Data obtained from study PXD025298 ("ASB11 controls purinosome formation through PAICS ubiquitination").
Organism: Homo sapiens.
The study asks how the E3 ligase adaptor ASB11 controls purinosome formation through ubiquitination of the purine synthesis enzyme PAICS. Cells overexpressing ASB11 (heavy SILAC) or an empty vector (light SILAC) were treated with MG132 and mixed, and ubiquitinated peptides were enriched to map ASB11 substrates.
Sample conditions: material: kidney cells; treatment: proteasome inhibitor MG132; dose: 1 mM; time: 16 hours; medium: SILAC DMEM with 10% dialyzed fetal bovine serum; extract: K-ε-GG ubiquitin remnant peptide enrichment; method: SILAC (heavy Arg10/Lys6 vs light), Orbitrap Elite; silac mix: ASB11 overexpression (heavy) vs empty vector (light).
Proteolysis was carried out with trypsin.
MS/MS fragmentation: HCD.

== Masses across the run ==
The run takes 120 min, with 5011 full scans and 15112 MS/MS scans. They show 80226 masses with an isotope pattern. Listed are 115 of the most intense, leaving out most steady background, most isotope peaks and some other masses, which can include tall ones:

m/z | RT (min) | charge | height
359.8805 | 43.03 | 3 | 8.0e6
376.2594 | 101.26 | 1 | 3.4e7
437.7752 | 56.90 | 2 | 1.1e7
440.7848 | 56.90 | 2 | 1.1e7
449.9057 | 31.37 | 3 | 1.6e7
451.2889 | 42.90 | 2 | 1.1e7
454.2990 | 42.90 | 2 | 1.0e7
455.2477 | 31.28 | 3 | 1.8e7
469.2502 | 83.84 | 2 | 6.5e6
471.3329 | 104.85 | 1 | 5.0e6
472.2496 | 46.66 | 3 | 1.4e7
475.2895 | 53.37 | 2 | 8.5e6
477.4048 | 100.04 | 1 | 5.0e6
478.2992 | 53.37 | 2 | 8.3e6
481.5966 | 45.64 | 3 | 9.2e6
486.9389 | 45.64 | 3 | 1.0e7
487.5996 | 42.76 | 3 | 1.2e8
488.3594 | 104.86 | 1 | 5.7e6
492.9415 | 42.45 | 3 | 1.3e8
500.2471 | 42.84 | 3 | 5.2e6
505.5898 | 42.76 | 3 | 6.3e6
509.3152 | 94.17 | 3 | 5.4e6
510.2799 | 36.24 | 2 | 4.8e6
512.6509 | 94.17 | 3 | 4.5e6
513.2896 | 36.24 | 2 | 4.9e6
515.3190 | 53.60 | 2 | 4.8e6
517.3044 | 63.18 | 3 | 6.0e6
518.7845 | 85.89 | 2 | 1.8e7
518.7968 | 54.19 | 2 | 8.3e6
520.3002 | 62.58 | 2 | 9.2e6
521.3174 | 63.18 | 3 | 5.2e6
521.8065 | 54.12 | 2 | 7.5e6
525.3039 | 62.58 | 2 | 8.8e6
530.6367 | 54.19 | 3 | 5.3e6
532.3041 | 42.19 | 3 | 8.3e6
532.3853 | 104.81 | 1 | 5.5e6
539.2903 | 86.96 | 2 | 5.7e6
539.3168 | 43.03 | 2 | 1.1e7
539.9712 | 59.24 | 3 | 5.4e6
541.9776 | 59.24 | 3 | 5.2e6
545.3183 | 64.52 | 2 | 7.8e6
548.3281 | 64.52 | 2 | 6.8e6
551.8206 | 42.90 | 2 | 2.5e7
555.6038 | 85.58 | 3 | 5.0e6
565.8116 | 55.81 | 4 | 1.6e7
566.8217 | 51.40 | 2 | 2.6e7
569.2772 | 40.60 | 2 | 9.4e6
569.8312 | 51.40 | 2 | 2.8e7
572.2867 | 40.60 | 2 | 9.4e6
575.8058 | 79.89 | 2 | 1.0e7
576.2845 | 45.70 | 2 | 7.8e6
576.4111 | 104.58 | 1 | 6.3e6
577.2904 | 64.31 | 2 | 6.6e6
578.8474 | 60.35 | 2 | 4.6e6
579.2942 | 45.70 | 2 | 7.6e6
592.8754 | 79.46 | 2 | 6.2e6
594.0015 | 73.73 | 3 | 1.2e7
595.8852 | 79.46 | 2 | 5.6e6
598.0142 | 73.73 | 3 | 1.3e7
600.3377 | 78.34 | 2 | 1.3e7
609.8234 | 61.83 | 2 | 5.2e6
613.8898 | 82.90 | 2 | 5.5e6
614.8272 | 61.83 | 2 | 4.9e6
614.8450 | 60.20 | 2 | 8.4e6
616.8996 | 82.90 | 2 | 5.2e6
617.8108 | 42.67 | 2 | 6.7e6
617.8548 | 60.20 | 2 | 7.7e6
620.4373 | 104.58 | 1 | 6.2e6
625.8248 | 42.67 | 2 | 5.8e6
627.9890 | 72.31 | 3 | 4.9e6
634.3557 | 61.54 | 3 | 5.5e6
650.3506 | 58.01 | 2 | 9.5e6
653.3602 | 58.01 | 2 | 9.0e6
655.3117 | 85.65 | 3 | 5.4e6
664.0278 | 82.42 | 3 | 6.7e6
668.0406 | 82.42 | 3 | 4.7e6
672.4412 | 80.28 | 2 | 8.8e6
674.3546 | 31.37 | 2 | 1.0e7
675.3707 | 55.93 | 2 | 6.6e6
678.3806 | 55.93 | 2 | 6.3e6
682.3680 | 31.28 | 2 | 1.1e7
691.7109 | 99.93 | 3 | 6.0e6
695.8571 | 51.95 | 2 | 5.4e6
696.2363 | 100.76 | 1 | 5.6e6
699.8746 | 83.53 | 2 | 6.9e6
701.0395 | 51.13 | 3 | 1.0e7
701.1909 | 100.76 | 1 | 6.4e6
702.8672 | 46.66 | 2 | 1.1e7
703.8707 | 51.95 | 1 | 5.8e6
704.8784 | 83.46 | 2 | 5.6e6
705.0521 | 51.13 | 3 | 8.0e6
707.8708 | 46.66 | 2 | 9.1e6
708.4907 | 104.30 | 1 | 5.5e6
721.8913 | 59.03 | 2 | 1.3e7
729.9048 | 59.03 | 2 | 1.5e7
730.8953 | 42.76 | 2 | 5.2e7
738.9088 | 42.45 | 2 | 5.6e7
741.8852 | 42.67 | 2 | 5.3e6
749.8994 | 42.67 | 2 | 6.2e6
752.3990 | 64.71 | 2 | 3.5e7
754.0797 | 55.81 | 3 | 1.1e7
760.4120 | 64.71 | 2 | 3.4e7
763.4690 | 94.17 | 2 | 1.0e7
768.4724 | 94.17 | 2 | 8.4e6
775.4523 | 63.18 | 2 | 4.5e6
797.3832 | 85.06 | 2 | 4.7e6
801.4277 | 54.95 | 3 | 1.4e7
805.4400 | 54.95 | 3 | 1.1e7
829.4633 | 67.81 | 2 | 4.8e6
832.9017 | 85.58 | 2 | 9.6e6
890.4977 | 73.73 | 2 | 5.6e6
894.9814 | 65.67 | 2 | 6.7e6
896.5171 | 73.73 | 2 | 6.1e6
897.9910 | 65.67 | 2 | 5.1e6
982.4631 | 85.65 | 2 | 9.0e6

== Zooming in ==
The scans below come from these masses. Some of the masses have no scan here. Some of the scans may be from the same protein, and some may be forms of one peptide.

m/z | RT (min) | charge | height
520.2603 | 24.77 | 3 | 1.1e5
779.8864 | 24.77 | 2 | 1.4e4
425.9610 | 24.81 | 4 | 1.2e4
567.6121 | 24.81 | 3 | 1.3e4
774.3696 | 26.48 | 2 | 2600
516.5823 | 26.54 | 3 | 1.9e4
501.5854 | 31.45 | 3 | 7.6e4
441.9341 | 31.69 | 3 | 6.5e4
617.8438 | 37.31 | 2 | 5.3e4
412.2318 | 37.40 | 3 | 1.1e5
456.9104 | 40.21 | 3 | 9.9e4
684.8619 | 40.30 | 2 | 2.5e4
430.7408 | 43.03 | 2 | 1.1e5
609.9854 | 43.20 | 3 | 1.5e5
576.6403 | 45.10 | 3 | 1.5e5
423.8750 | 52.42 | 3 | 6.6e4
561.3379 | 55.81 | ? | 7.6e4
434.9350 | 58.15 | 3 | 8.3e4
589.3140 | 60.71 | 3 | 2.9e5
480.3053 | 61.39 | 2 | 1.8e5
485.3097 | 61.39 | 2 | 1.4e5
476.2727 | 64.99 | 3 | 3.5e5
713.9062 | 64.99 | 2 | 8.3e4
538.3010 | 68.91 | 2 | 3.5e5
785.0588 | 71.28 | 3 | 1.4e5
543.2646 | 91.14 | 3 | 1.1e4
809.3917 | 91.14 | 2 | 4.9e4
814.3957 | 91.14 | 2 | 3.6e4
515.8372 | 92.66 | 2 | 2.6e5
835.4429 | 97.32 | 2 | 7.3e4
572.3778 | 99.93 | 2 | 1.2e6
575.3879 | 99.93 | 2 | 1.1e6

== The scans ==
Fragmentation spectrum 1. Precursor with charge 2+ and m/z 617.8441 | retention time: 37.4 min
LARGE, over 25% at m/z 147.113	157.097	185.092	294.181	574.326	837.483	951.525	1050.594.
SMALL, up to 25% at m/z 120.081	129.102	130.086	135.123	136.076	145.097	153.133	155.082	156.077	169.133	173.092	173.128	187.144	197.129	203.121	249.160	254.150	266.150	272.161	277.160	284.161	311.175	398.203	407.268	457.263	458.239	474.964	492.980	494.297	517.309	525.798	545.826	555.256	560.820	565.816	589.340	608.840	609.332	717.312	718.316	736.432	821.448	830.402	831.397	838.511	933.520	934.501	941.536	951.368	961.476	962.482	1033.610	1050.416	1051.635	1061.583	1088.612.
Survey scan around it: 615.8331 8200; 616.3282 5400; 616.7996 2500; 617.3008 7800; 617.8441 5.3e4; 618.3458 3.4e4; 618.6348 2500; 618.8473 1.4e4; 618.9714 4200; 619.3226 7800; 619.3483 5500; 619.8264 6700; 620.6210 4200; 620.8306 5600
Potential peptides:
1. SPVNTK[GG]SLFK - 0.99
Protein: DNA-dependent protein kinase catalytic subunit (PRKDC, P78527)
Labelled peaks:
mz,ion
120.081,immonium F
129.102,y1-H2O
130.086,y1-NH3
147.113,y1
157.097,a2
169.133,internal PV-CO
185.092,b2
197.129,internal PV
266.150,b3-H2O
284.161,b3
294.181,y2
311.175,internal PVN
398.203,b4
407.268,y3
458.239,internal NTK[GG]
494.297,y4
525.798,y8++
565.816,y9-NH3++
574.326,y9++
608.840,p-H2O++
609.332,p-NH3++
736.432,y5
837.483,y6
933.520,y7-H2O
934.501,y7-NH3
951.525,y7
1050.594,y8

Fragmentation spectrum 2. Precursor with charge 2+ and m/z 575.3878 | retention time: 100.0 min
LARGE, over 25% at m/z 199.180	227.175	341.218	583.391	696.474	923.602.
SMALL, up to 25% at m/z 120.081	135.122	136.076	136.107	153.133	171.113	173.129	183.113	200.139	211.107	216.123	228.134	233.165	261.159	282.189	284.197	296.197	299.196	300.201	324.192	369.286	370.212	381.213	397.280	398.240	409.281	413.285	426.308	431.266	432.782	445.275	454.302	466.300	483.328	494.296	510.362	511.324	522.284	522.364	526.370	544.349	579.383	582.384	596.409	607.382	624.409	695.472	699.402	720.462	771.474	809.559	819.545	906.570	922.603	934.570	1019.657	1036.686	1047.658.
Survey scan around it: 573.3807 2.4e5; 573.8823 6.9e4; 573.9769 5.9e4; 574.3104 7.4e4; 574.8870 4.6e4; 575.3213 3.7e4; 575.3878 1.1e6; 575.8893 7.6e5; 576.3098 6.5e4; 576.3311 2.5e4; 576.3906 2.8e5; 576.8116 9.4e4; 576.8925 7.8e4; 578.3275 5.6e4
Potential peptides:
1. LLNILGLIFK[Label:13C(6)] - 0.99
Protein: Condensin complex subunit 1 (NCAPD2, Q15021)
Labelled peaks:
mz,ion
120.081,immonium F
135.122,y1-H2O
136.107,y1-NH3
153.133,y1
171.113,internal LG
199.180,a2
200.139,internal LN-CO
227.175,b2
228.134,internal LN
233.165,internal IF-CO
261.159,internal IF
282.189,y2-H2O
284.197,internal ILG
300.201,y2
324.192,b3-NH3
341.218,b3
397.280,internal ILGL
398.240,internal NILG
413.285,y3
426.308,a4
431.266,internal GLIF
454.302,b4
526.370,y4
583.391,y5
596.409,a6
607.382,b6-NH3
624.409,b6
696.474,y6
720.462,b7-NH3
809.559,y7
906.570,y8-NH3
923.602,y8
1019.657,y9-NH3
1036.686,y9

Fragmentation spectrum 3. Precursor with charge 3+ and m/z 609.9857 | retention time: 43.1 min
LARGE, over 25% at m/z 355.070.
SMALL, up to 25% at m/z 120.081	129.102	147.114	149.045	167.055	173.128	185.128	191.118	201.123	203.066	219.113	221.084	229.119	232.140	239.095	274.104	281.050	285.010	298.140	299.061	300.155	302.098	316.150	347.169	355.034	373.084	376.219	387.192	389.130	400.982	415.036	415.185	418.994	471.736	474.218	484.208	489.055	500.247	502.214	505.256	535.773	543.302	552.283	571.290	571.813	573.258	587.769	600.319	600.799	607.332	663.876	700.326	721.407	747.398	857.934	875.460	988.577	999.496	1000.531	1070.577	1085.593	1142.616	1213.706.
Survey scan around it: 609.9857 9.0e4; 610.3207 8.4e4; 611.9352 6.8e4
Potential peptides:
1. LSDADLAGPLQK[GG]ETQK - 0.99
Protein: Condensin complex subunit 1 (NCAPD2, Q15021)
Labelled peaks:
mz,ion
129.102,y1-H2O
147.114,y1
173.128,a2
201.123,b2
274.104,internal SDA
298.140,b3-H2O
300.155,internal ADL
302.098,internal DAD
316.150,b3
376.219,y3
387.192,b4
389.130,internal SDAD
415.185,internal DADL
474.218,a5
484.208,b5-H2O
500.247,internal QK[GG]E
502.214,b5
505.256,y4
543.302,y8++
571.813,y9++
607.332,y10++
663.876,y11++
747.398,y5
857.934,y15++
875.460,y6
1085.593,y8
1142.616,y9

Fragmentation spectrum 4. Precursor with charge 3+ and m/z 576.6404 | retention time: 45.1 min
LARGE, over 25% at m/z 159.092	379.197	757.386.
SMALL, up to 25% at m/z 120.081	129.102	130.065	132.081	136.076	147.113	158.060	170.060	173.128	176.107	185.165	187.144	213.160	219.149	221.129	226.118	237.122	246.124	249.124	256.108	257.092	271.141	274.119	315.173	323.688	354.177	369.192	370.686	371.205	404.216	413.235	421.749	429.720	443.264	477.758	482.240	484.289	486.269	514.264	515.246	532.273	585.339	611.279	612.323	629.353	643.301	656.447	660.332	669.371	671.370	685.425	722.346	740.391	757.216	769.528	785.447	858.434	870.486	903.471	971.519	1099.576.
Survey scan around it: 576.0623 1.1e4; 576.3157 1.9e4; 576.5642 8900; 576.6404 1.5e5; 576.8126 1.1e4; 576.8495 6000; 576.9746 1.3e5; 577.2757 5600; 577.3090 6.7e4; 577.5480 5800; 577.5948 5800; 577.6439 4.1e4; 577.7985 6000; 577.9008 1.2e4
Potential peptides:
1. WSIK[GG]QITPQQQEK - 0.99
Protein: DNA-dependent protein kinase catalytic subunit (PRKDC, P78527)
Labelled peaks:
mz,ion
129.102,y1-H2O
147.113,y1
159.092,immonium W
226.118,internal PQ
246.124,a2
256.108,b2-H2O
274.119,b2
315.173,b4++
354.177,internal PQQ
369.192,b3-H2O
371.205,internal K[GG]Q
404.216,y3
429.720,y7++
443.264,internal SIK[GG]
477.758,b7-NH3++
482.240,internal PQQQ
484.289,internal IK[GG]Q
486.269,b7++
514.264,y4-H2O
515.246,y4-NH3
532.273,y4
585.339,internal K[GG]QIT
611.279,internal PQQQE
643.301,y5-NH3
660.332,y5
858.434,y7
870.486,b6
1099.576,y9

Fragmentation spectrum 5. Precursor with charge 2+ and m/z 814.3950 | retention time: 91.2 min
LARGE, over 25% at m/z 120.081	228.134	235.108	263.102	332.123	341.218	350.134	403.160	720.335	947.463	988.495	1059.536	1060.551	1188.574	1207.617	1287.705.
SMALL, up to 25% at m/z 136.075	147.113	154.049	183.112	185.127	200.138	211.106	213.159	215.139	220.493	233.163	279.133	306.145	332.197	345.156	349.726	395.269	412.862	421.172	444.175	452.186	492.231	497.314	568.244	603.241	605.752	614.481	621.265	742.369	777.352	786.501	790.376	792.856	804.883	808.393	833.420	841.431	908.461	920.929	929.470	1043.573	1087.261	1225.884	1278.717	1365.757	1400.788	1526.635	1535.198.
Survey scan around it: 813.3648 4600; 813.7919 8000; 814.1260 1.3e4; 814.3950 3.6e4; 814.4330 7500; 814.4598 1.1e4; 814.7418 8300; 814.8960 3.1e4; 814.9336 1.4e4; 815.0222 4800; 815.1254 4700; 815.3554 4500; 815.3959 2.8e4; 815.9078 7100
Potential peptides:
1. DFSAFINLVEFC[Carbamidomethyl]R[Label:13C(6)15N(4)] - 0.99
Protein: DNA-dependent protein kinase catalytic subunit (PRKDC, P78527)
Labelled peaks:
mz,ion
120.081,immonium F
185.127,y1
200.138,internal IN-CO
213.159,internal LV
228.134,internal IN
235.108,a2
263.102,b2
306.145,internal FSA
332.123,b3-H2O
332.197,internal AFI
341.218,internal INL
345.156,y2
350.134,b3
403.160,b4-H2O
421.172,b4
492.231,y3
568.244,b5
621.265,y4
720.335,y5
777.352,b7-H2O
833.420,y6
947.463,y7
1060.551,y8
1207.617,y9

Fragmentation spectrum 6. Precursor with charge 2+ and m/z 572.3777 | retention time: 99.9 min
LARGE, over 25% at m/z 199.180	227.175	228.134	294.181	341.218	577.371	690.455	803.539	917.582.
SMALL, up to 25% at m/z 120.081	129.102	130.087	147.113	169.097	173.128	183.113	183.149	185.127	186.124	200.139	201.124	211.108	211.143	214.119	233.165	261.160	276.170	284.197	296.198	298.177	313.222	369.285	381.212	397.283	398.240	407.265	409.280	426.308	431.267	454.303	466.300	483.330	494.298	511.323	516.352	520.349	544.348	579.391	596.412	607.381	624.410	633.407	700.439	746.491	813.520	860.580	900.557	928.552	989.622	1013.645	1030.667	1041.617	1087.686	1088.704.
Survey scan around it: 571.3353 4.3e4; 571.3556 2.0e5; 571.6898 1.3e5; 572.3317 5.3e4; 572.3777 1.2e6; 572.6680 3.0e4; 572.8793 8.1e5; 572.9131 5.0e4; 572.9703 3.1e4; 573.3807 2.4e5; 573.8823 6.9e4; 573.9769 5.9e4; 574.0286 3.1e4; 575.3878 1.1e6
Against scan 2, this peptide measures about 6.02 Da lighter. The peaks in common include that scan's b2, b3, b4 and b6. Moved by the same mass: scan 2's y1 to 147.113, y2 to 294.181, y3 to 407.265, y4 to 520.349, y5 to 577.371.
Potential peptides:
1. LLNILGLIFK - 0.99
Protein: Condensin complex subunit 1 (NCAPD2, Q15021)
Labelled peaks:
mz,ion
120.081,immonium F
129.102,y1-H2O
130.087,y1-NH3
147.113,y1
199.180,a2
200.139,internal LN-CO
227.175,b2
228.134,internal LN
233.165,internal IF-CO
261.160,internal IF
276.170,y2-H2O
284.197,internal ILG
294.181,y2
313.222,a3
341.218,b3
397.283,internal ILGL
398.240,internal NILG
407.265,y3
426.308,a4
431.267,internal GLIF
454.303,b4
520.349,y4
577.371,y5
596.412,a6
607.381,b6-NH3
624.410,b6
690.455,y6
803.539,y7
900.557,y8-NH3
917.582,y8
1013.645,y9-NH3
1030.667,y9

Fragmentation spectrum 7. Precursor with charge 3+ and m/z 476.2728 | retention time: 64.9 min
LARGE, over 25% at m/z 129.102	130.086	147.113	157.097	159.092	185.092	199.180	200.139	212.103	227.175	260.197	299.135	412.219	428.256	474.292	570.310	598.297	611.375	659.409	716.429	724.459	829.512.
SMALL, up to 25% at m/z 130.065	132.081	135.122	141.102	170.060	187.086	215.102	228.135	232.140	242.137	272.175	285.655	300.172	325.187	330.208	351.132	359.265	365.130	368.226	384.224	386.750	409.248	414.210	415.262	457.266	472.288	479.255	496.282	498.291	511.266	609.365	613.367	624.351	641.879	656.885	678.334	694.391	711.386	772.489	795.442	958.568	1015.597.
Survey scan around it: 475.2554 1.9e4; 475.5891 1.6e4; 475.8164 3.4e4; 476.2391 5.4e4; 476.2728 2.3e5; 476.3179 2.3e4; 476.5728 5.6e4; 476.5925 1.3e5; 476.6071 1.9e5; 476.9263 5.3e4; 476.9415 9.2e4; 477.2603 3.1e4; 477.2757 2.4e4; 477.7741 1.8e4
Potential peptides:
1. SPNLWLK[GG]DVLK - 0.99
Protein: DNA-dependent protein kinase catalytic subunit (PRKDC, P78527)
Labelled peaks:
mz,ion
129.102,y1-H2O
130.086,y1-NH3
147.113,y1
157.097,a2
159.092,immonium W
185.092,b2
200.139,internal NL-CO
212.103,internal PN
215.102,internal DV
228.135,internal NL
260.197,y2
272.175,internal LW-CO
299.135,b3
300.172,internal LW
325.187,internal PNL
359.265,y3
384.224,a4
412.219,b4
414.210,internal NLW
415.262,y6++
457.266,y4-NH3
474.292,y4
511.266,internal PNLW
570.310,a5
598.297,b5
624.351,internal PNLWL
711.386,b6
716.429,y5
829.512,y6
1015.597,y7

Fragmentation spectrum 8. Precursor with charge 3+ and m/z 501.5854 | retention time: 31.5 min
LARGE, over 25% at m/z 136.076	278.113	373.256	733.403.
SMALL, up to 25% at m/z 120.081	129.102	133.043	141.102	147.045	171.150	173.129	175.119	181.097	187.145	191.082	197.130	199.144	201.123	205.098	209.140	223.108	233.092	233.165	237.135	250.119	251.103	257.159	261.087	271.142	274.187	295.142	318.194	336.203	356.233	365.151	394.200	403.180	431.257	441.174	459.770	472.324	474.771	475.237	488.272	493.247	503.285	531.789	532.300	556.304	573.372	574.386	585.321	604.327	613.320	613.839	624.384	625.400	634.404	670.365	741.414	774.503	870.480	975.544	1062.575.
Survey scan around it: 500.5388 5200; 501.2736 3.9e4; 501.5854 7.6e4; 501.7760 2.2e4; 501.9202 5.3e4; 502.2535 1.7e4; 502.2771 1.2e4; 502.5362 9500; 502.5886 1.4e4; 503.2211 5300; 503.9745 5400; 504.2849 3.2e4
Potential peptides:
1. YNYSK[GG]C[Carbamidomethyl]TVVVR - 0.99
Protein: DNA-dependent protein kinase catalytic subunit (PRKDC, P78527)
Labelled peaks:
mz,ion
133.043,immonium C(cam)
136.076,immonium Y
171.150,internal VV-CO
173.129,internal TV-CO
175.119,y1
199.144,internal VV
201.123,internal TV
223.108,internal YS-CO
233.092,internal YS-H2O
250.119,a2
251.103,internal YS
257.159,y2-NH3
261.087,b2-NH3
274.187,y2
278.113,b2
356.233,y3-NH3
365.151,internal NYS
373.256,y3
403.180,internal K[GG]C[Carbamidomethyl]
441.174,b3
472.324,y4
475.237,internal YSK[GG]-H2O
488.272,y7++
493.247,internal YSK[GG]
531.789,y8++
573.372,y5
613.320,y9++
733.403,y6
975.544,y7
1062.575,y8

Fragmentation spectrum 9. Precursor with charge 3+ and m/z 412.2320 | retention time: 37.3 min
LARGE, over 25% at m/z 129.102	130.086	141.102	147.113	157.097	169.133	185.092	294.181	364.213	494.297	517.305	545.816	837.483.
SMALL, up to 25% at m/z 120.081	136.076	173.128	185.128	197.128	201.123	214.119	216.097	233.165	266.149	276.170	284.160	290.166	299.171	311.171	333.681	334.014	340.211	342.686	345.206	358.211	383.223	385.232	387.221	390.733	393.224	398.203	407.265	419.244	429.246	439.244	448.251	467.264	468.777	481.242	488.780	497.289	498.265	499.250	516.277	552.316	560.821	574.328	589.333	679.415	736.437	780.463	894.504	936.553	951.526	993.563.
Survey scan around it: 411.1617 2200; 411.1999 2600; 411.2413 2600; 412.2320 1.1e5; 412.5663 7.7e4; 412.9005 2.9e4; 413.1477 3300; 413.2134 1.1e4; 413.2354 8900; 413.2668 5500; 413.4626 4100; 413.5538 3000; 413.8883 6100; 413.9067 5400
Same neutral mass as scan 1, in a different charge state and at about the same time. Shared peaks include that scan's y1, y2, y3, y4, y5, y6, y7 and y9++.
Potential peptides:
1. SPVNTK[GG]SLFK - 0.99
Protein: DNA-dependent protein kinase catalytic subunit (PRKDC, P78527)
Labelled peaks:
mz,ion
120.081,immonium F
129.102,y1-H2O
130.086,y1-NH3
147.113,y1
157.097,a2
169.133,internal PV-CO
173.128,internal SL-CO
185.092,b2
197.128,internal PV
201.123,internal SL
214.119,internal VN
216.097,internal NT
266.149,b3-H2O
276.170,y2-H2O
284.160,b3
294.181,y2
311.171,internal PVN
383.223,y9+++
398.203,b4
407.265,y3
419.244,y6++
467.264,y7-H2O++
481.242,b5-H2O
494.297,y4
499.250,b5
574.328,y9++
736.437,y5
837.483,y6
951.526,y7

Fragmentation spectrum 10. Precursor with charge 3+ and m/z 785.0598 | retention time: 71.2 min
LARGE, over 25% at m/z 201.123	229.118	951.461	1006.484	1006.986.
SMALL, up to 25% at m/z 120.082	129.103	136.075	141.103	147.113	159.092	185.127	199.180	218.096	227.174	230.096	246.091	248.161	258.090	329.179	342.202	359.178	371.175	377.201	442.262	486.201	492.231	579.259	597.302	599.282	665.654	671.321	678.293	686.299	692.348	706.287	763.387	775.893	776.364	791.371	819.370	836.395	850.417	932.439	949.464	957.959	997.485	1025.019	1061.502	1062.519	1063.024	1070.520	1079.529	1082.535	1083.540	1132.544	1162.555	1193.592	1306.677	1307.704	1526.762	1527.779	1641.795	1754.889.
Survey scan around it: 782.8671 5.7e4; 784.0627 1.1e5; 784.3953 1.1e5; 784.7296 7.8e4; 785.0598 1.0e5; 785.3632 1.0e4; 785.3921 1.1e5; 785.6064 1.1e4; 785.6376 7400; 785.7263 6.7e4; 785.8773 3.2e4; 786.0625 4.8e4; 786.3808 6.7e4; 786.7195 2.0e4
Potential peptides:
1. DILPC[Carbamidomethyl]LDGYLK[GG]TSALSDETK - 0.99
Protein: DNA-dependent protein kinase catalytic subunit (PRKDC, P78527)
Labelled peaks:
mz,ion
129.103,y1-H2O
136.075,immonium Y
147.113,y1
185.127,internal AL
199.180,internal IL-CO
201.123,a2
227.174,internal IL
229.118,b2
230.096,internal PC[Carbamidomethyl]-CO
248.161,y2
258.090,internal PC[Carbamidomethyl]
342.202,b3
371.175,internal LPC[Carbamidomethyl]
377.201,y3
486.201,internal PC[Carbamidomethyl]LD
492.231,y4
579.259,y5
597.302,y10++
599.282,b5
671.321,y17+++
692.348,y6
706.287,internal PC[Carbamidomethyl]LDGY
763.387,y7
850.417,y8
951.461,y9
957.959,y16++
997.485,y17-H2O++
1006.484,y17++
1006.986,y17++ 13C
1063.024,y18++
1193.592,y10
1306.677,y11
1526.762,y13
1527.779,y13 13C
1641.795,y14
1754.889,y15

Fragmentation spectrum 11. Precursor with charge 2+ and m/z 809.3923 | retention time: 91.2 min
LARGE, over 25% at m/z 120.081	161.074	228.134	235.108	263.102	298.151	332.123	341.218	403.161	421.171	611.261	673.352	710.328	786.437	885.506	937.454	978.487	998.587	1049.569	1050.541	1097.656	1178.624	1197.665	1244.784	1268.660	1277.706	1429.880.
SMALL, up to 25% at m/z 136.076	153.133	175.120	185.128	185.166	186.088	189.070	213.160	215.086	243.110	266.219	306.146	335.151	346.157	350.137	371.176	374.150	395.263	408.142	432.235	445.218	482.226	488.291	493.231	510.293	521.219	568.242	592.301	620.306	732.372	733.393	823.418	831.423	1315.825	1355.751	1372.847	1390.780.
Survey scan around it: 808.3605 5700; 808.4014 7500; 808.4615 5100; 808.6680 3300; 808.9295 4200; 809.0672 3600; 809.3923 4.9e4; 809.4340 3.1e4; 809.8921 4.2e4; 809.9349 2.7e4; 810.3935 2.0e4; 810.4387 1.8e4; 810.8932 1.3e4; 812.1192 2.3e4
Compared with scan 5, the neutral mass is about 10.01 Da lighter. Recurring here: scan 5's b2, b3, b4 and b5. Shifted by that mass: that scan's y1 to 175.120, y2 to 335.151, y3 to 482.226, y4 to 611.261, y5 to 710.328.
Potential peptides:
1. DFSAFINLVEFC[Carbamidomethyl]R - 0.99
Protein: DNA-dependent protein kinase catalytic subunit (PRKDC, P78527)
Labelled peaks:
mz,ion
120.081,immonium F
175.120,y1
235.108,a2
263.102,b2
306.146,internal FSA
332.123,b3-H2O
335.151,y2
341.218,internal INL
350.137,b3
403.161,b4-H2O
421.171,b4
482.226,y3
488.291,internal FINL
568.242,b5
611.261,y4
710.328,y5
823.418,y6
937.454,y7
1050.541,y8
1268.660,y10

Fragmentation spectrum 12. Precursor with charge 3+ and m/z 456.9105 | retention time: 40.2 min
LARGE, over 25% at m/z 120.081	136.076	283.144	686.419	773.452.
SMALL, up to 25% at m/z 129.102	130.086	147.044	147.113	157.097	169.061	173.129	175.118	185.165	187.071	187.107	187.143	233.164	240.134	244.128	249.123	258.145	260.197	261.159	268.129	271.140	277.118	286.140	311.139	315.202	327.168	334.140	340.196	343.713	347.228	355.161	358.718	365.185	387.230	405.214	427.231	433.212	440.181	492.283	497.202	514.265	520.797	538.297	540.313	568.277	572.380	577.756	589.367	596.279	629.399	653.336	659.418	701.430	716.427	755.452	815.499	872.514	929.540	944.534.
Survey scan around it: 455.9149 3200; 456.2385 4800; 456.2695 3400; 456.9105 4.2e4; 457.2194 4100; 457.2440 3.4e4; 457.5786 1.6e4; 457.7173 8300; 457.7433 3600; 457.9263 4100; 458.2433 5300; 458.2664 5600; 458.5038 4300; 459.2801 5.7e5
Potential peptides:
1. YFEGVSPK[GG]SLK - 0.99
Protein: DNA-dependent protein kinase catalytic subunit (PRKDC, P78527)
Labelled peaks:
mz,ion
120.081,immonium F
129.102,y1-H2O
130.086,y1-NH3
136.076,immonium Y
147.113,y1
157.097,internal GV
169.061,internal EG-H2O
187.071,internal EG
187.107,internal VS
244.128,internal GVS
249.123,internal FE-CO
260.197,y2
268.129,internal EGV-H2O
277.118,internal FE
283.144,a2
286.140,internal EGV
311.139,b2
334.140,internal FEG
340.196,internal PK[GG]
343.713,y5++
347.228,y3
387.230,y6++
427.231,internal SPK[GG]
433.212,internal FEGV
440.181,b3
497.202,b4
514.265,internal SPK[GG]S
540.313,internal PK[GG]SL
589.367,y4
686.419,y5
773.452,y6
872.514,y7
929.540,y8

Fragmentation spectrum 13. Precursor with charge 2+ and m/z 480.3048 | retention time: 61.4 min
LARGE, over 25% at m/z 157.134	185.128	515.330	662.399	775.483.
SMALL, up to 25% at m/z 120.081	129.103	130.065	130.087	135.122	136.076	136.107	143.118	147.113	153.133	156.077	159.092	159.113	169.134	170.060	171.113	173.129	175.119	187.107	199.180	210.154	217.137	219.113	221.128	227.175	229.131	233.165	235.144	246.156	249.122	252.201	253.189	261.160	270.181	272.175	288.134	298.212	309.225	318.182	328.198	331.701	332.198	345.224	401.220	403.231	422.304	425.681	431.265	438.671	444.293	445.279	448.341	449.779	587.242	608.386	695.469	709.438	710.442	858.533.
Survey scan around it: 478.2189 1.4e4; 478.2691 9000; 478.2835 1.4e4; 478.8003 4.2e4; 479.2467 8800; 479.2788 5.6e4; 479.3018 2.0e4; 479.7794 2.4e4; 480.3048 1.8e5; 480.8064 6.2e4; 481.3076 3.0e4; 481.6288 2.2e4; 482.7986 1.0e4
Potential peptides:
1. AILFAVVAR - 0.99
Protein: Vesicle-associated membrane protein 7 (VAMP7, P51809)
Labelled peaks:
mz,ion
120.081,immonium F
143.118,internal AV-CO
157.134,a2
171.113,internal AV
175.119,y1
185.128,b2
199.180,internal IL-CO
219.113,internal FA
227.175,internal IL
229.131,y2-NH3
233.165,internal LF-CO
246.156,y2
261.160,internal LF
270.181,internal AVV
298.212,b3
318.182,internal FAV
328.198,y3-NH3
331.701,y6++
332.198,internal LFA
345.224,y3
431.265,internal LFAV
444.293,y4
445.279,b4
515.330,y5
662.399,y6
775.483,y7

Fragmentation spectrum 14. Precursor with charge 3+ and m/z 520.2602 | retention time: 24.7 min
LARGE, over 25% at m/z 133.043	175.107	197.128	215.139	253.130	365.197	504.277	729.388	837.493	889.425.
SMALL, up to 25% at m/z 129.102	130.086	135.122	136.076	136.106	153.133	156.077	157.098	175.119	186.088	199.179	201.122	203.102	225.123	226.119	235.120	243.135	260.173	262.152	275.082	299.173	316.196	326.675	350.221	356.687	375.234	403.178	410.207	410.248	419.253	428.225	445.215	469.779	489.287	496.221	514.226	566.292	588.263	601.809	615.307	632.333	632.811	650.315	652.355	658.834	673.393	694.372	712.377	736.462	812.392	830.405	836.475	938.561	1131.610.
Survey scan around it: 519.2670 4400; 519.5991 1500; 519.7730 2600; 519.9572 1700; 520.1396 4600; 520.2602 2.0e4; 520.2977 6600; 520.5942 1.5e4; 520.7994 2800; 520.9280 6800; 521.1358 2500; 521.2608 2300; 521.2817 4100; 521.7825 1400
Potential peptides:
1. EIGQK[GG]C[Carbamidomethyl]PQELSR - 0.99
Protein: Condensin complex subunit 1 (NCAPD2, Q15021)
Labelled peaks:
mz,ion
133.043,immonium C(cam)
175.119,y1
186.088,internal GQ
201.122,internal LS
215.139,a2
225.123,b2-H2O
226.119,internal PQ
243.135,b2
262.152,y2
299.173,internal IGQ
326.675,b5-H2O++
356.687,y6-NH3++
365.197,y6++
375.234,y3
403.178,internal K[GG]C[Carbamidomethyl]
410.207,b4-H2O
428.225,b4
445.215,y7++
504.277,y4
566.292,y8++
588.263,internal GQK[GG]C[Carbamidomethyl]
615.307,y5-NH3
632.333,y5
650.315,y10-NH3++
652.355,b5-H2O
658.834,y10++
712.377,y6-NH3
729.388,y6
812.392,b6-H2O
830.405,b6
889.425,y7

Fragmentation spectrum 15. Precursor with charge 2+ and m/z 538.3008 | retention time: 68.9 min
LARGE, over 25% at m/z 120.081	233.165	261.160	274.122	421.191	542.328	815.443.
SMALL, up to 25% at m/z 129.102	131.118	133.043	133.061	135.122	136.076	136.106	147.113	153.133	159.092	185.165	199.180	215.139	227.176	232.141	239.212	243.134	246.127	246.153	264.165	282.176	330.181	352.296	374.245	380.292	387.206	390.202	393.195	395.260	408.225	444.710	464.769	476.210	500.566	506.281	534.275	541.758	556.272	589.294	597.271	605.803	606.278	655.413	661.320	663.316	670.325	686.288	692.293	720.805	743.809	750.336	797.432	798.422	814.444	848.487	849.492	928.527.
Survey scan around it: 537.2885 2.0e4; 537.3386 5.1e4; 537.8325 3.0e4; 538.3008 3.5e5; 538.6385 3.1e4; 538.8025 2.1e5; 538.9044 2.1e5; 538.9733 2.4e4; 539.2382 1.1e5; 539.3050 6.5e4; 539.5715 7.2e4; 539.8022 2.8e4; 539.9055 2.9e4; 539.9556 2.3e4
Potential peptides:
1. FLC[Carbamidomethyl]IFLEK[Label:13C(6)] - 0.99
Protein: DNA-dependent protein kinase catalytic subunit (PRKDC, P78527)
Labelled peaks:
mz,ion
120.081,immonium F
133.043,immonium C(cam)
135.122,y1-H2O
136.106,y1-NH3
153.133,y1
215.139,internal LE-CO
233.165,a2
243.134,internal LE
246.127,internal LC[Carbamidomethyl]-CO
261.160,b2
264.165,y2-H2O
274.122,internal LC[Carbamidomethyl]
282.176,y2
374.245,internal IFL
387.206,internal LC[Carbamidomethyl]I
390.202,internal FLE
393.195,a3
395.260,y3
408.225,y6++
421.191,b3
464.769,y7++
506.281,a4
534.275,b4
542.328,y4
655.413,y5
797.432,y6-H2O
798.422,y6-NH3
815.443,y6
928.527,y7

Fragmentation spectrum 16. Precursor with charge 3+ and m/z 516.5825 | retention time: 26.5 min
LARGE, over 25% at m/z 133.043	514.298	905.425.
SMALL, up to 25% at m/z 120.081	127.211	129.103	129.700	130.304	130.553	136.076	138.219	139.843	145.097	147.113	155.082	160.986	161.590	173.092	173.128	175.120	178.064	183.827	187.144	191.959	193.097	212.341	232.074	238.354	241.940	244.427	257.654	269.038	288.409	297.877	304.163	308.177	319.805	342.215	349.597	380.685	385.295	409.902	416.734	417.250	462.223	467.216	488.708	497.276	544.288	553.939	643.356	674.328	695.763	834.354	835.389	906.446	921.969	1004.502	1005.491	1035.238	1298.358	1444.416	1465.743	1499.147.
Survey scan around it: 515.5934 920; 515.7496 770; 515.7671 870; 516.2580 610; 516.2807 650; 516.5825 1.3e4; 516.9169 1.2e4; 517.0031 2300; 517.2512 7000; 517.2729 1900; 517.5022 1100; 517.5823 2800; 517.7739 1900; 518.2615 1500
Potential peptides:
1. ATEK[GG]VAC[Carbamidomethyl]C[Carbamidomethyl]PLER - 0.99
Protein: Condensin complex subunit 1 (NCAPD2, Q15021)
Labelled peaks:
mz,ion
133.043,immonium C(cam)
145.097,a2
155.082,b2-H2O
173.092,b2
175.120,y1
232.074,internal AC[Carbamidomethyl]
257.654,y4++
304.163,y2
342.215,internal K[GG]V
417.250,y3
497.276,y4-NH3
514.298,y4
544.288,b4
643.356,b5
674.328,y5
834.354,y6
905.425,y7
1004.502,y8
1005.491,y8 13C

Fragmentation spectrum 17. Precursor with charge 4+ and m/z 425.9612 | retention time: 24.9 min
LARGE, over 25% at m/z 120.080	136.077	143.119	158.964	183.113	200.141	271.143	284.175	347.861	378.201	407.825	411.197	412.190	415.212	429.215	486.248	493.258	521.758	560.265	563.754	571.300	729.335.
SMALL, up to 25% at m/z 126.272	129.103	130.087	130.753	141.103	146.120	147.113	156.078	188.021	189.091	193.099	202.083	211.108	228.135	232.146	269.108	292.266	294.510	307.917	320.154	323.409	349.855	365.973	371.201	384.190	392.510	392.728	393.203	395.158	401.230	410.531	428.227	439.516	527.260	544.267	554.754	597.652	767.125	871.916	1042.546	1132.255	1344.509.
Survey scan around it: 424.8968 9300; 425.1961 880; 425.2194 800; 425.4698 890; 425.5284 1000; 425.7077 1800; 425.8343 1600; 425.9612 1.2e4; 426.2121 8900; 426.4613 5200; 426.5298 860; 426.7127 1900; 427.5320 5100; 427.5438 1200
Potential peptides:
1. QVSNMVAK[GG]NAEMHK - 0.99
Protein: DNA-dependent protein kinase catalytic subunit (PRKDC, P78527)
Labelled peaks:
mz,ion
129.103,y1-H2O
130.087,y1-NH3
147.113,y1
200.141,a2
211.108,b2-NH3
228.135,b2
284.175,y2
411.197,b4-H2O
412.190,b4-NH3
415.212,y3
428.227,internal AK[GG]N
429.215,b4
486.248,y7++
521.758,y8++
544.267,y4
560.265,b5
571.300,y9++
729.335,y6
1042.546,y8

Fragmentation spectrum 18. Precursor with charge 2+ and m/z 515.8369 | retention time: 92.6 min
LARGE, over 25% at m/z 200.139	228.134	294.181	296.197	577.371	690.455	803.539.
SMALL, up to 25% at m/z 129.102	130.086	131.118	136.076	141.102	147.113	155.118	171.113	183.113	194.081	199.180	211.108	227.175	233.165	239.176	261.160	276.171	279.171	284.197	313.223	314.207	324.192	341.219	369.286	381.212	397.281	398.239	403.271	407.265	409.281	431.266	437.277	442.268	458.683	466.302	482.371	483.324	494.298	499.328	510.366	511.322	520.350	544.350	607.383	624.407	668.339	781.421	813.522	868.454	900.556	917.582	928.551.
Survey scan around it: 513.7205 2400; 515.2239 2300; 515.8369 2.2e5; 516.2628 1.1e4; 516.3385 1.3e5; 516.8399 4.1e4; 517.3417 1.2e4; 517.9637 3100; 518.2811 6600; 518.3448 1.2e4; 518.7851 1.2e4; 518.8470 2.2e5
Compared with scan 6, the neutral mass is about 113.08 Da lighter. Recurring here: that scan's y1, y2, y3, y4, y5, y6, y7 and y8. Shifted by that mass: that scan's b3 to 228.134 (b2 here), b4 to 341.219 (b3 here), b6 to 511.322 (b5 here).
Potential peptides:
1. LNILGLIFK - 0.99
Protein: Condensin complex subunit 1 (NCAPD2, Q15021)
Labelled peaks:
mz,ion
129.102,y1-H2O
130.086,y1-NH3
147.113,y1
171.113,internal LG
199.180,internal IL-CO
200.139,a2
211.108,b2-NH3
227.175,internal IL
228.134,b2
233.165,internal IF-CO
261.160,internal IF
276.171,y2-H2O
284.197,internal ILG
294.181,y2
313.223,a3
324.192,b3-NH3
341.219,b3
397.281,internal ILGL
398.239,internal NILG
407.265,y3
431.266,internal GLIF
437.277,b4-NH3
483.324,a5
494.298,b5-NH3
511.322,b5
520.350,y4
577.371,y5
607.383,b6-NH3
624.407,b6
690.455,y6
803.539,y7
900.556,y8-NH3
917.582,y8

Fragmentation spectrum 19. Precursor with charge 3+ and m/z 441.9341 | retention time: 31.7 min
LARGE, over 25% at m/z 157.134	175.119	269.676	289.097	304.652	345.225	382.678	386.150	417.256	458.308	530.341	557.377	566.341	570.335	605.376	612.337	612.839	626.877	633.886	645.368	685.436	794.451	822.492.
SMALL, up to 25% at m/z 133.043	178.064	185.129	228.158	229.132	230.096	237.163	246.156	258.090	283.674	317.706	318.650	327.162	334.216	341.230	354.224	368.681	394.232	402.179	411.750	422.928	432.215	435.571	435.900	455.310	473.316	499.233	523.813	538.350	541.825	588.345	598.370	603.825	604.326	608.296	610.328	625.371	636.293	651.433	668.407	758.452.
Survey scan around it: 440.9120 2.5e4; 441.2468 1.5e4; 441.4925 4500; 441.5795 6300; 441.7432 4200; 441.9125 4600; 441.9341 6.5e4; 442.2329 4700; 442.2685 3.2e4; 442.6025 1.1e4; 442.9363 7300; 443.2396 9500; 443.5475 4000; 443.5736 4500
Potential peptides:
1. AIRPQIDLK[GG]R - 0.99
Protein: DNA-dependent protein kinase catalytic subunit (PRKDC, P78527)
Labelled peaks:
mz,ion
157.134,a2
175.119,y1
185.129,b2
283.674,b5++
341.230,b3
417.256,y2
530.341,y3
538.350,a5
566.341,b5
570.335,y8++
626.877,y9++
645.368,y4
758.452,y5
794.451,b7

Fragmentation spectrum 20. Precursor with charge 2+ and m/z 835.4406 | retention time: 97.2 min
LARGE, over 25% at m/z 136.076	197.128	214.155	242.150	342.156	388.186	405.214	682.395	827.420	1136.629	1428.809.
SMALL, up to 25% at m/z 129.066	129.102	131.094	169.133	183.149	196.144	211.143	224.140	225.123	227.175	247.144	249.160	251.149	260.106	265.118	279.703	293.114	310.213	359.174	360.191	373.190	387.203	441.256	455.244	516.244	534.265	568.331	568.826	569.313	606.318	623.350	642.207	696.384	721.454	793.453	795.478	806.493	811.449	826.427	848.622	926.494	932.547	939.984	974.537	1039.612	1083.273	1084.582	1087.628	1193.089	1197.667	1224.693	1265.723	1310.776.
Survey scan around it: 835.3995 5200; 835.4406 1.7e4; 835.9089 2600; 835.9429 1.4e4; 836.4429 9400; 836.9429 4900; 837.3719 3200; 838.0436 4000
Potential peptides:
1. QLYEPLVMQLIHW - 0.99
Protein: DNA-dependent protein kinase catalytic subunit (PRKDC, P78527)
Labelled peaks:
mz,ion
136.076,immonium Y
183.149,internal PL-CO
211.143,internal PL
214.155,a2
224.140,b2-H2O
225.123,b2-NH3
227.175,internal LI
242.150,b2
251.149,internal IH
260.106,internal MQ
265.118,internal YE-CO
293.114,internal YE
310.213,internal PLV
342.156,y2
359.174,internal VMQ
373.190,internal MQL
387.203,b3-H2O
388.186,b3-NH3
405.214,b3
441.256,internal PLVM
455.244,y3
516.244,b4-H2O
534.265,b4
568.331,y4
568.826,y9++
569.313,internal PLVMQ
682.395,internal PLVMQL
696.384,y5
826.427,p-H2O++
827.420,y6
926.494,y7
974.537,b8
1039.612,y8
1084.582,b9-H2O
1136.629,y9
1197.667,b10-H2O

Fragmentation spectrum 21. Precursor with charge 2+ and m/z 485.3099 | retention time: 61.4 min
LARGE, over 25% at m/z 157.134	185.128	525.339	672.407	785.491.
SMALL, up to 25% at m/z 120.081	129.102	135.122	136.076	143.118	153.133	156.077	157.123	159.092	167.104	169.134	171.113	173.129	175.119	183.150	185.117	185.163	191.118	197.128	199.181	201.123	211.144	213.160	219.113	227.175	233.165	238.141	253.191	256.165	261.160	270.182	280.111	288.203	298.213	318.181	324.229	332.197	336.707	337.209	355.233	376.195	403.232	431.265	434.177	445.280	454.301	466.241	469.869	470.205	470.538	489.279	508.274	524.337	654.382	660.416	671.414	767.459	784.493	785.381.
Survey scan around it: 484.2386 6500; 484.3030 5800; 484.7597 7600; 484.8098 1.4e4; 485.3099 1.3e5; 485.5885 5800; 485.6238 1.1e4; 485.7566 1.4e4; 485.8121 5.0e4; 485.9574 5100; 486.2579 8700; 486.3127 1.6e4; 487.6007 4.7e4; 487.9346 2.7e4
Against scan 13, the neutral mass is about 10.01 Da heavier. Recurring here: scan 13's b2, b3 and b4. Shifted by that mass: scan 13's y2 to 256.165, y3 to 355.233, y4 to 454.301, y5 to 525.339, y6 to 672.407.
Potential peptides:
1. AILFAVVAR[Label:13C(6)15N(4)] - 0.99
Protein: Vesicle-associated membrane protein 7 (VAMP7, P51809)
Labelled peaks:
mz,ion
120.081,immonium F
143.118,internal AV-CO
157.134,a2
171.113,internal AV
185.128,b2
191.118,internal FA-CO
199.181,internal IL-CO
219.113,internal FA
227.175,internal IL
233.165,internal LF-CO
256.165,y2
261.160,internal LF
270.182,internal AVV
298.213,b3
318.181,internal FAV
332.197,internal LFA
336.707,y6++
355.233,y3
431.265,internal LFAV
445.280,b4
454.301,y4
525.339,y5
672.407,y6
785.491,b8

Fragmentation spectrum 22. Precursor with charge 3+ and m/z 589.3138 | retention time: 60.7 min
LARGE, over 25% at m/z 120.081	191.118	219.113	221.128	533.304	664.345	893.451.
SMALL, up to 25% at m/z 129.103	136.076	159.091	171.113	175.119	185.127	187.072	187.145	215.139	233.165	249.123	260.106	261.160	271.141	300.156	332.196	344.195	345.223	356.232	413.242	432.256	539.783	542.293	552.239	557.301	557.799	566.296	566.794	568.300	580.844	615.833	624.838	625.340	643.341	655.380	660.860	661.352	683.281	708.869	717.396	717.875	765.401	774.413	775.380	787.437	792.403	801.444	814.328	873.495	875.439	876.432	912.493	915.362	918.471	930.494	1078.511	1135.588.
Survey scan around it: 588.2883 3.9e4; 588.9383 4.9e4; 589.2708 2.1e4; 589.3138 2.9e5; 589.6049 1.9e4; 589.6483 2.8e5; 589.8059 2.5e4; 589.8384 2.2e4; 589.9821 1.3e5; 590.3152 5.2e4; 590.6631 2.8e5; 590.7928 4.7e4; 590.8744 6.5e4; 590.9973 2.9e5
Potential peptides:
1. AFLGELK[GG]TQMTSAVR - 0.99
Protein: DNA-dependent protein kinase catalytic subunit (PRKDC, P78527)
Labelled peaks:
mz,ion
120.081,immonium F
171.113,internal LG
175.119,y1
187.072,internal GE
191.118,a2
219.113,b2
233.165,internal FL-CO
260.106,internal QM
261.160,internal FL
300.156,internal LGE
332.196,b3
344.195,internal K[GG]T
345.223,y3
356.232,internal LK[GG]
413.242,internal LGEL
432.256,y4
533.304,y5
542.293,internal GELK[GG]
568.300,y9++
615.833,y10-H2O++
624.838,y10++
625.340,y10++ 13C
664.345,y6
708.869,y12-H2O++
717.875,y12++
765.401,y13-H2O++
774.413,y13++
775.380,y7-NH3
792.403,y7
875.439,y8-H2O
876.432,y8-NH3
893.451,y8
1135.588,y9

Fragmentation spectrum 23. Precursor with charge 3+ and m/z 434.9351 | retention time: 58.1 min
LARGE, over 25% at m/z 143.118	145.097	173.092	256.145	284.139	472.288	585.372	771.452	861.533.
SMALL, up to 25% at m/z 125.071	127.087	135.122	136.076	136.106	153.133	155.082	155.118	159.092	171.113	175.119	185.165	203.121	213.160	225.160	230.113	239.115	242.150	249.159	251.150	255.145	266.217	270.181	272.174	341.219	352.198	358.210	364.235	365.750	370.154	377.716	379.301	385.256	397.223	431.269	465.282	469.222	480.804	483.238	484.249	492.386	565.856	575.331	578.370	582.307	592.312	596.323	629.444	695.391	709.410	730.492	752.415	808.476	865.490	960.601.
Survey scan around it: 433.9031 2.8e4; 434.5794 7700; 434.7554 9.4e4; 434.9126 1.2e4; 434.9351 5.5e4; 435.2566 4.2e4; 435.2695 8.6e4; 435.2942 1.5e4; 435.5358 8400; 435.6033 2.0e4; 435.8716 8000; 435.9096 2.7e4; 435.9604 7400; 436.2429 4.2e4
Potential peptides:
1. TAGLVMTHLILK[Label:13C(6)] - 0.99
Protein: Condensin complex subunit 1 (NCAPD2, Q15021)
Labelled peaks:
mz,ion
135.122,y1-H2O
136.106,y1-NH3
143.118,internal GL-CO
145.097,a2
153.133,y1
155.082,b2-H2O
171.113,internal GL
173.092,b2
185.165,internal LV-CO
213.160,internal LV
230.113,b3
239.115,internal TH
242.150,internal AGL
251.150,internal HL
266.217,y2
270.181,internal GLV
341.219,internal AGLV
352.198,internal THL
364.235,internal HLI
365.750,y6++
370.154,internal MTH
379.301,y3
431.269,y7++
465.282,internal THLI
469.222,internal VMTH
472.288,y8-NH3++
480.804,y8++
483.238,internal MTHL
484.249,internal MTHL 13C
492.386,y4
565.856,y10++
629.444,y5
730.492,y6
861.533,y7
960.601,y8

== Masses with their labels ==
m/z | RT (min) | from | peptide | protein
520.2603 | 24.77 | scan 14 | EIGQK[GG]C[Carbamidomethyl]PQELSR | NCAPD2
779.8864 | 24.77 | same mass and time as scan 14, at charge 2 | EIGQK[GG]C[Carbamidomethyl]PQELSR | NCAPD2
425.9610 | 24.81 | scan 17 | QVSNMVAK[GG]NAEMHK | PRKDC
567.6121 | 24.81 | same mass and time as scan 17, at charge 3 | QVSNMVAK[GG]NAEMHK | PRKDC
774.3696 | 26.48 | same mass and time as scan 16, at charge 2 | ATEK[GG]VAC[Carbamidomethyl]C[Carbamidomethyl]PLER | NCAPD2
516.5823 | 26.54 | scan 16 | ATEK[GG]VAC[Carbamidomethyl]C[Carbamidomethyl]PLER | NCAPD2
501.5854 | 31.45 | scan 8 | YNYSK[GG]C[Carbamidomethyl]TVVVR | PRKDC
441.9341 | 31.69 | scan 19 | AIRPQIDLK[GG]R | PRKDC
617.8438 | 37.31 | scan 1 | SPVNTK[GG]SLFK | PRKDC
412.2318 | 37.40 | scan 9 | SPVNTK[GG]SLFK | PRKDC
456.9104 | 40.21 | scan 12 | YFEGVSPK[GG]SLK | PRKDC
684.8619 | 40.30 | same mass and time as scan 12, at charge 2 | YFEGVSPK[GG]SLK | PRKDC
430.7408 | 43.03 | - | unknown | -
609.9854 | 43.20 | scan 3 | LSDADLAGPLQK[GG]ETQK | NCAPD2
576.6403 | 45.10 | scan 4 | WSIK[GG]QITPQQQEK | PRKDC
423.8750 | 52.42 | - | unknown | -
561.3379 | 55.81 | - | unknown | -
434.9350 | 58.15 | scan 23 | TAGLVMTHLILK[Label:13C(6)] | NCAPD2
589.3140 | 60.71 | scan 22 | AFLGELK[GG]TQMTSAVR | PRKDC
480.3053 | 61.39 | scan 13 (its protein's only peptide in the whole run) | AILFAVVAR | VAMP7 (rests on one peptide)
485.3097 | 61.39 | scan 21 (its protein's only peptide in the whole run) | AILFAVVAR[Label:13C(6)15N(4)] | VAMP7 (rests on one peptide)
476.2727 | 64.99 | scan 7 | SPNLWLK[GG]DVLK | PRKDC
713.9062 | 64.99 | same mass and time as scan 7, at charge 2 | SPNLWLK[GG]DVLK | PRKDC
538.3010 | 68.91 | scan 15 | FLC[Carbamidomethyl]IFLEK[Label:13C(6)] | PRKDC
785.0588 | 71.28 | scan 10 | DILPC[Carbamidomethyl]LDGYLK[GG]TSALSDETK | PRKDC
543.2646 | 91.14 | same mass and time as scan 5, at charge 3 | DFSAFINLVEFC[Carbamidomethyl]R[Label:13C(6)15N(4)] | PRKDC
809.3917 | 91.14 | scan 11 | DFSAFINLVEFC[Carbamidomethyl]R | PRKDC
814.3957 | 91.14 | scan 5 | DFSAFINLVEFC[Carbamidomethyl]R[Label:13C(6)15N(4)] | PRKDC
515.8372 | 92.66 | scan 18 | LNILGLIFK | NCAPD2
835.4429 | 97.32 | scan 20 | QLYEPLVMQLIHW | PRKDC
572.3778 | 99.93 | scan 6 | LLNILGLIFK | NCAPD2
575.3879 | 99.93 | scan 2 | LLNILGLIFK[Label:13C(6)] | NCAPD2

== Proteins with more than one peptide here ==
- Scans 1, 4, 5, 7, 8, 9, 10, 11, 12, 15, 17, 19, 20 and 22: 12 peptides of DNA-dependent protein kinase catalytic subunit (PRKDC, P78527). These scans cover residues 88-95, 199-213, 255-264, 322-335, 619-631, 682-692, 791-810, 982-994, 1039-1061, 1203-1213 and 1330-1340 of its 4128 residues.
- Scans 2, 3, 6, 14, 16, 18 and 23: 6 peptides of Condensin complex subunit 1 (NCAPD2, Q15021). These scans cover residues 281-292, 441-456, 562-571, 760-771 and 1111-1122 of its 1401 residues.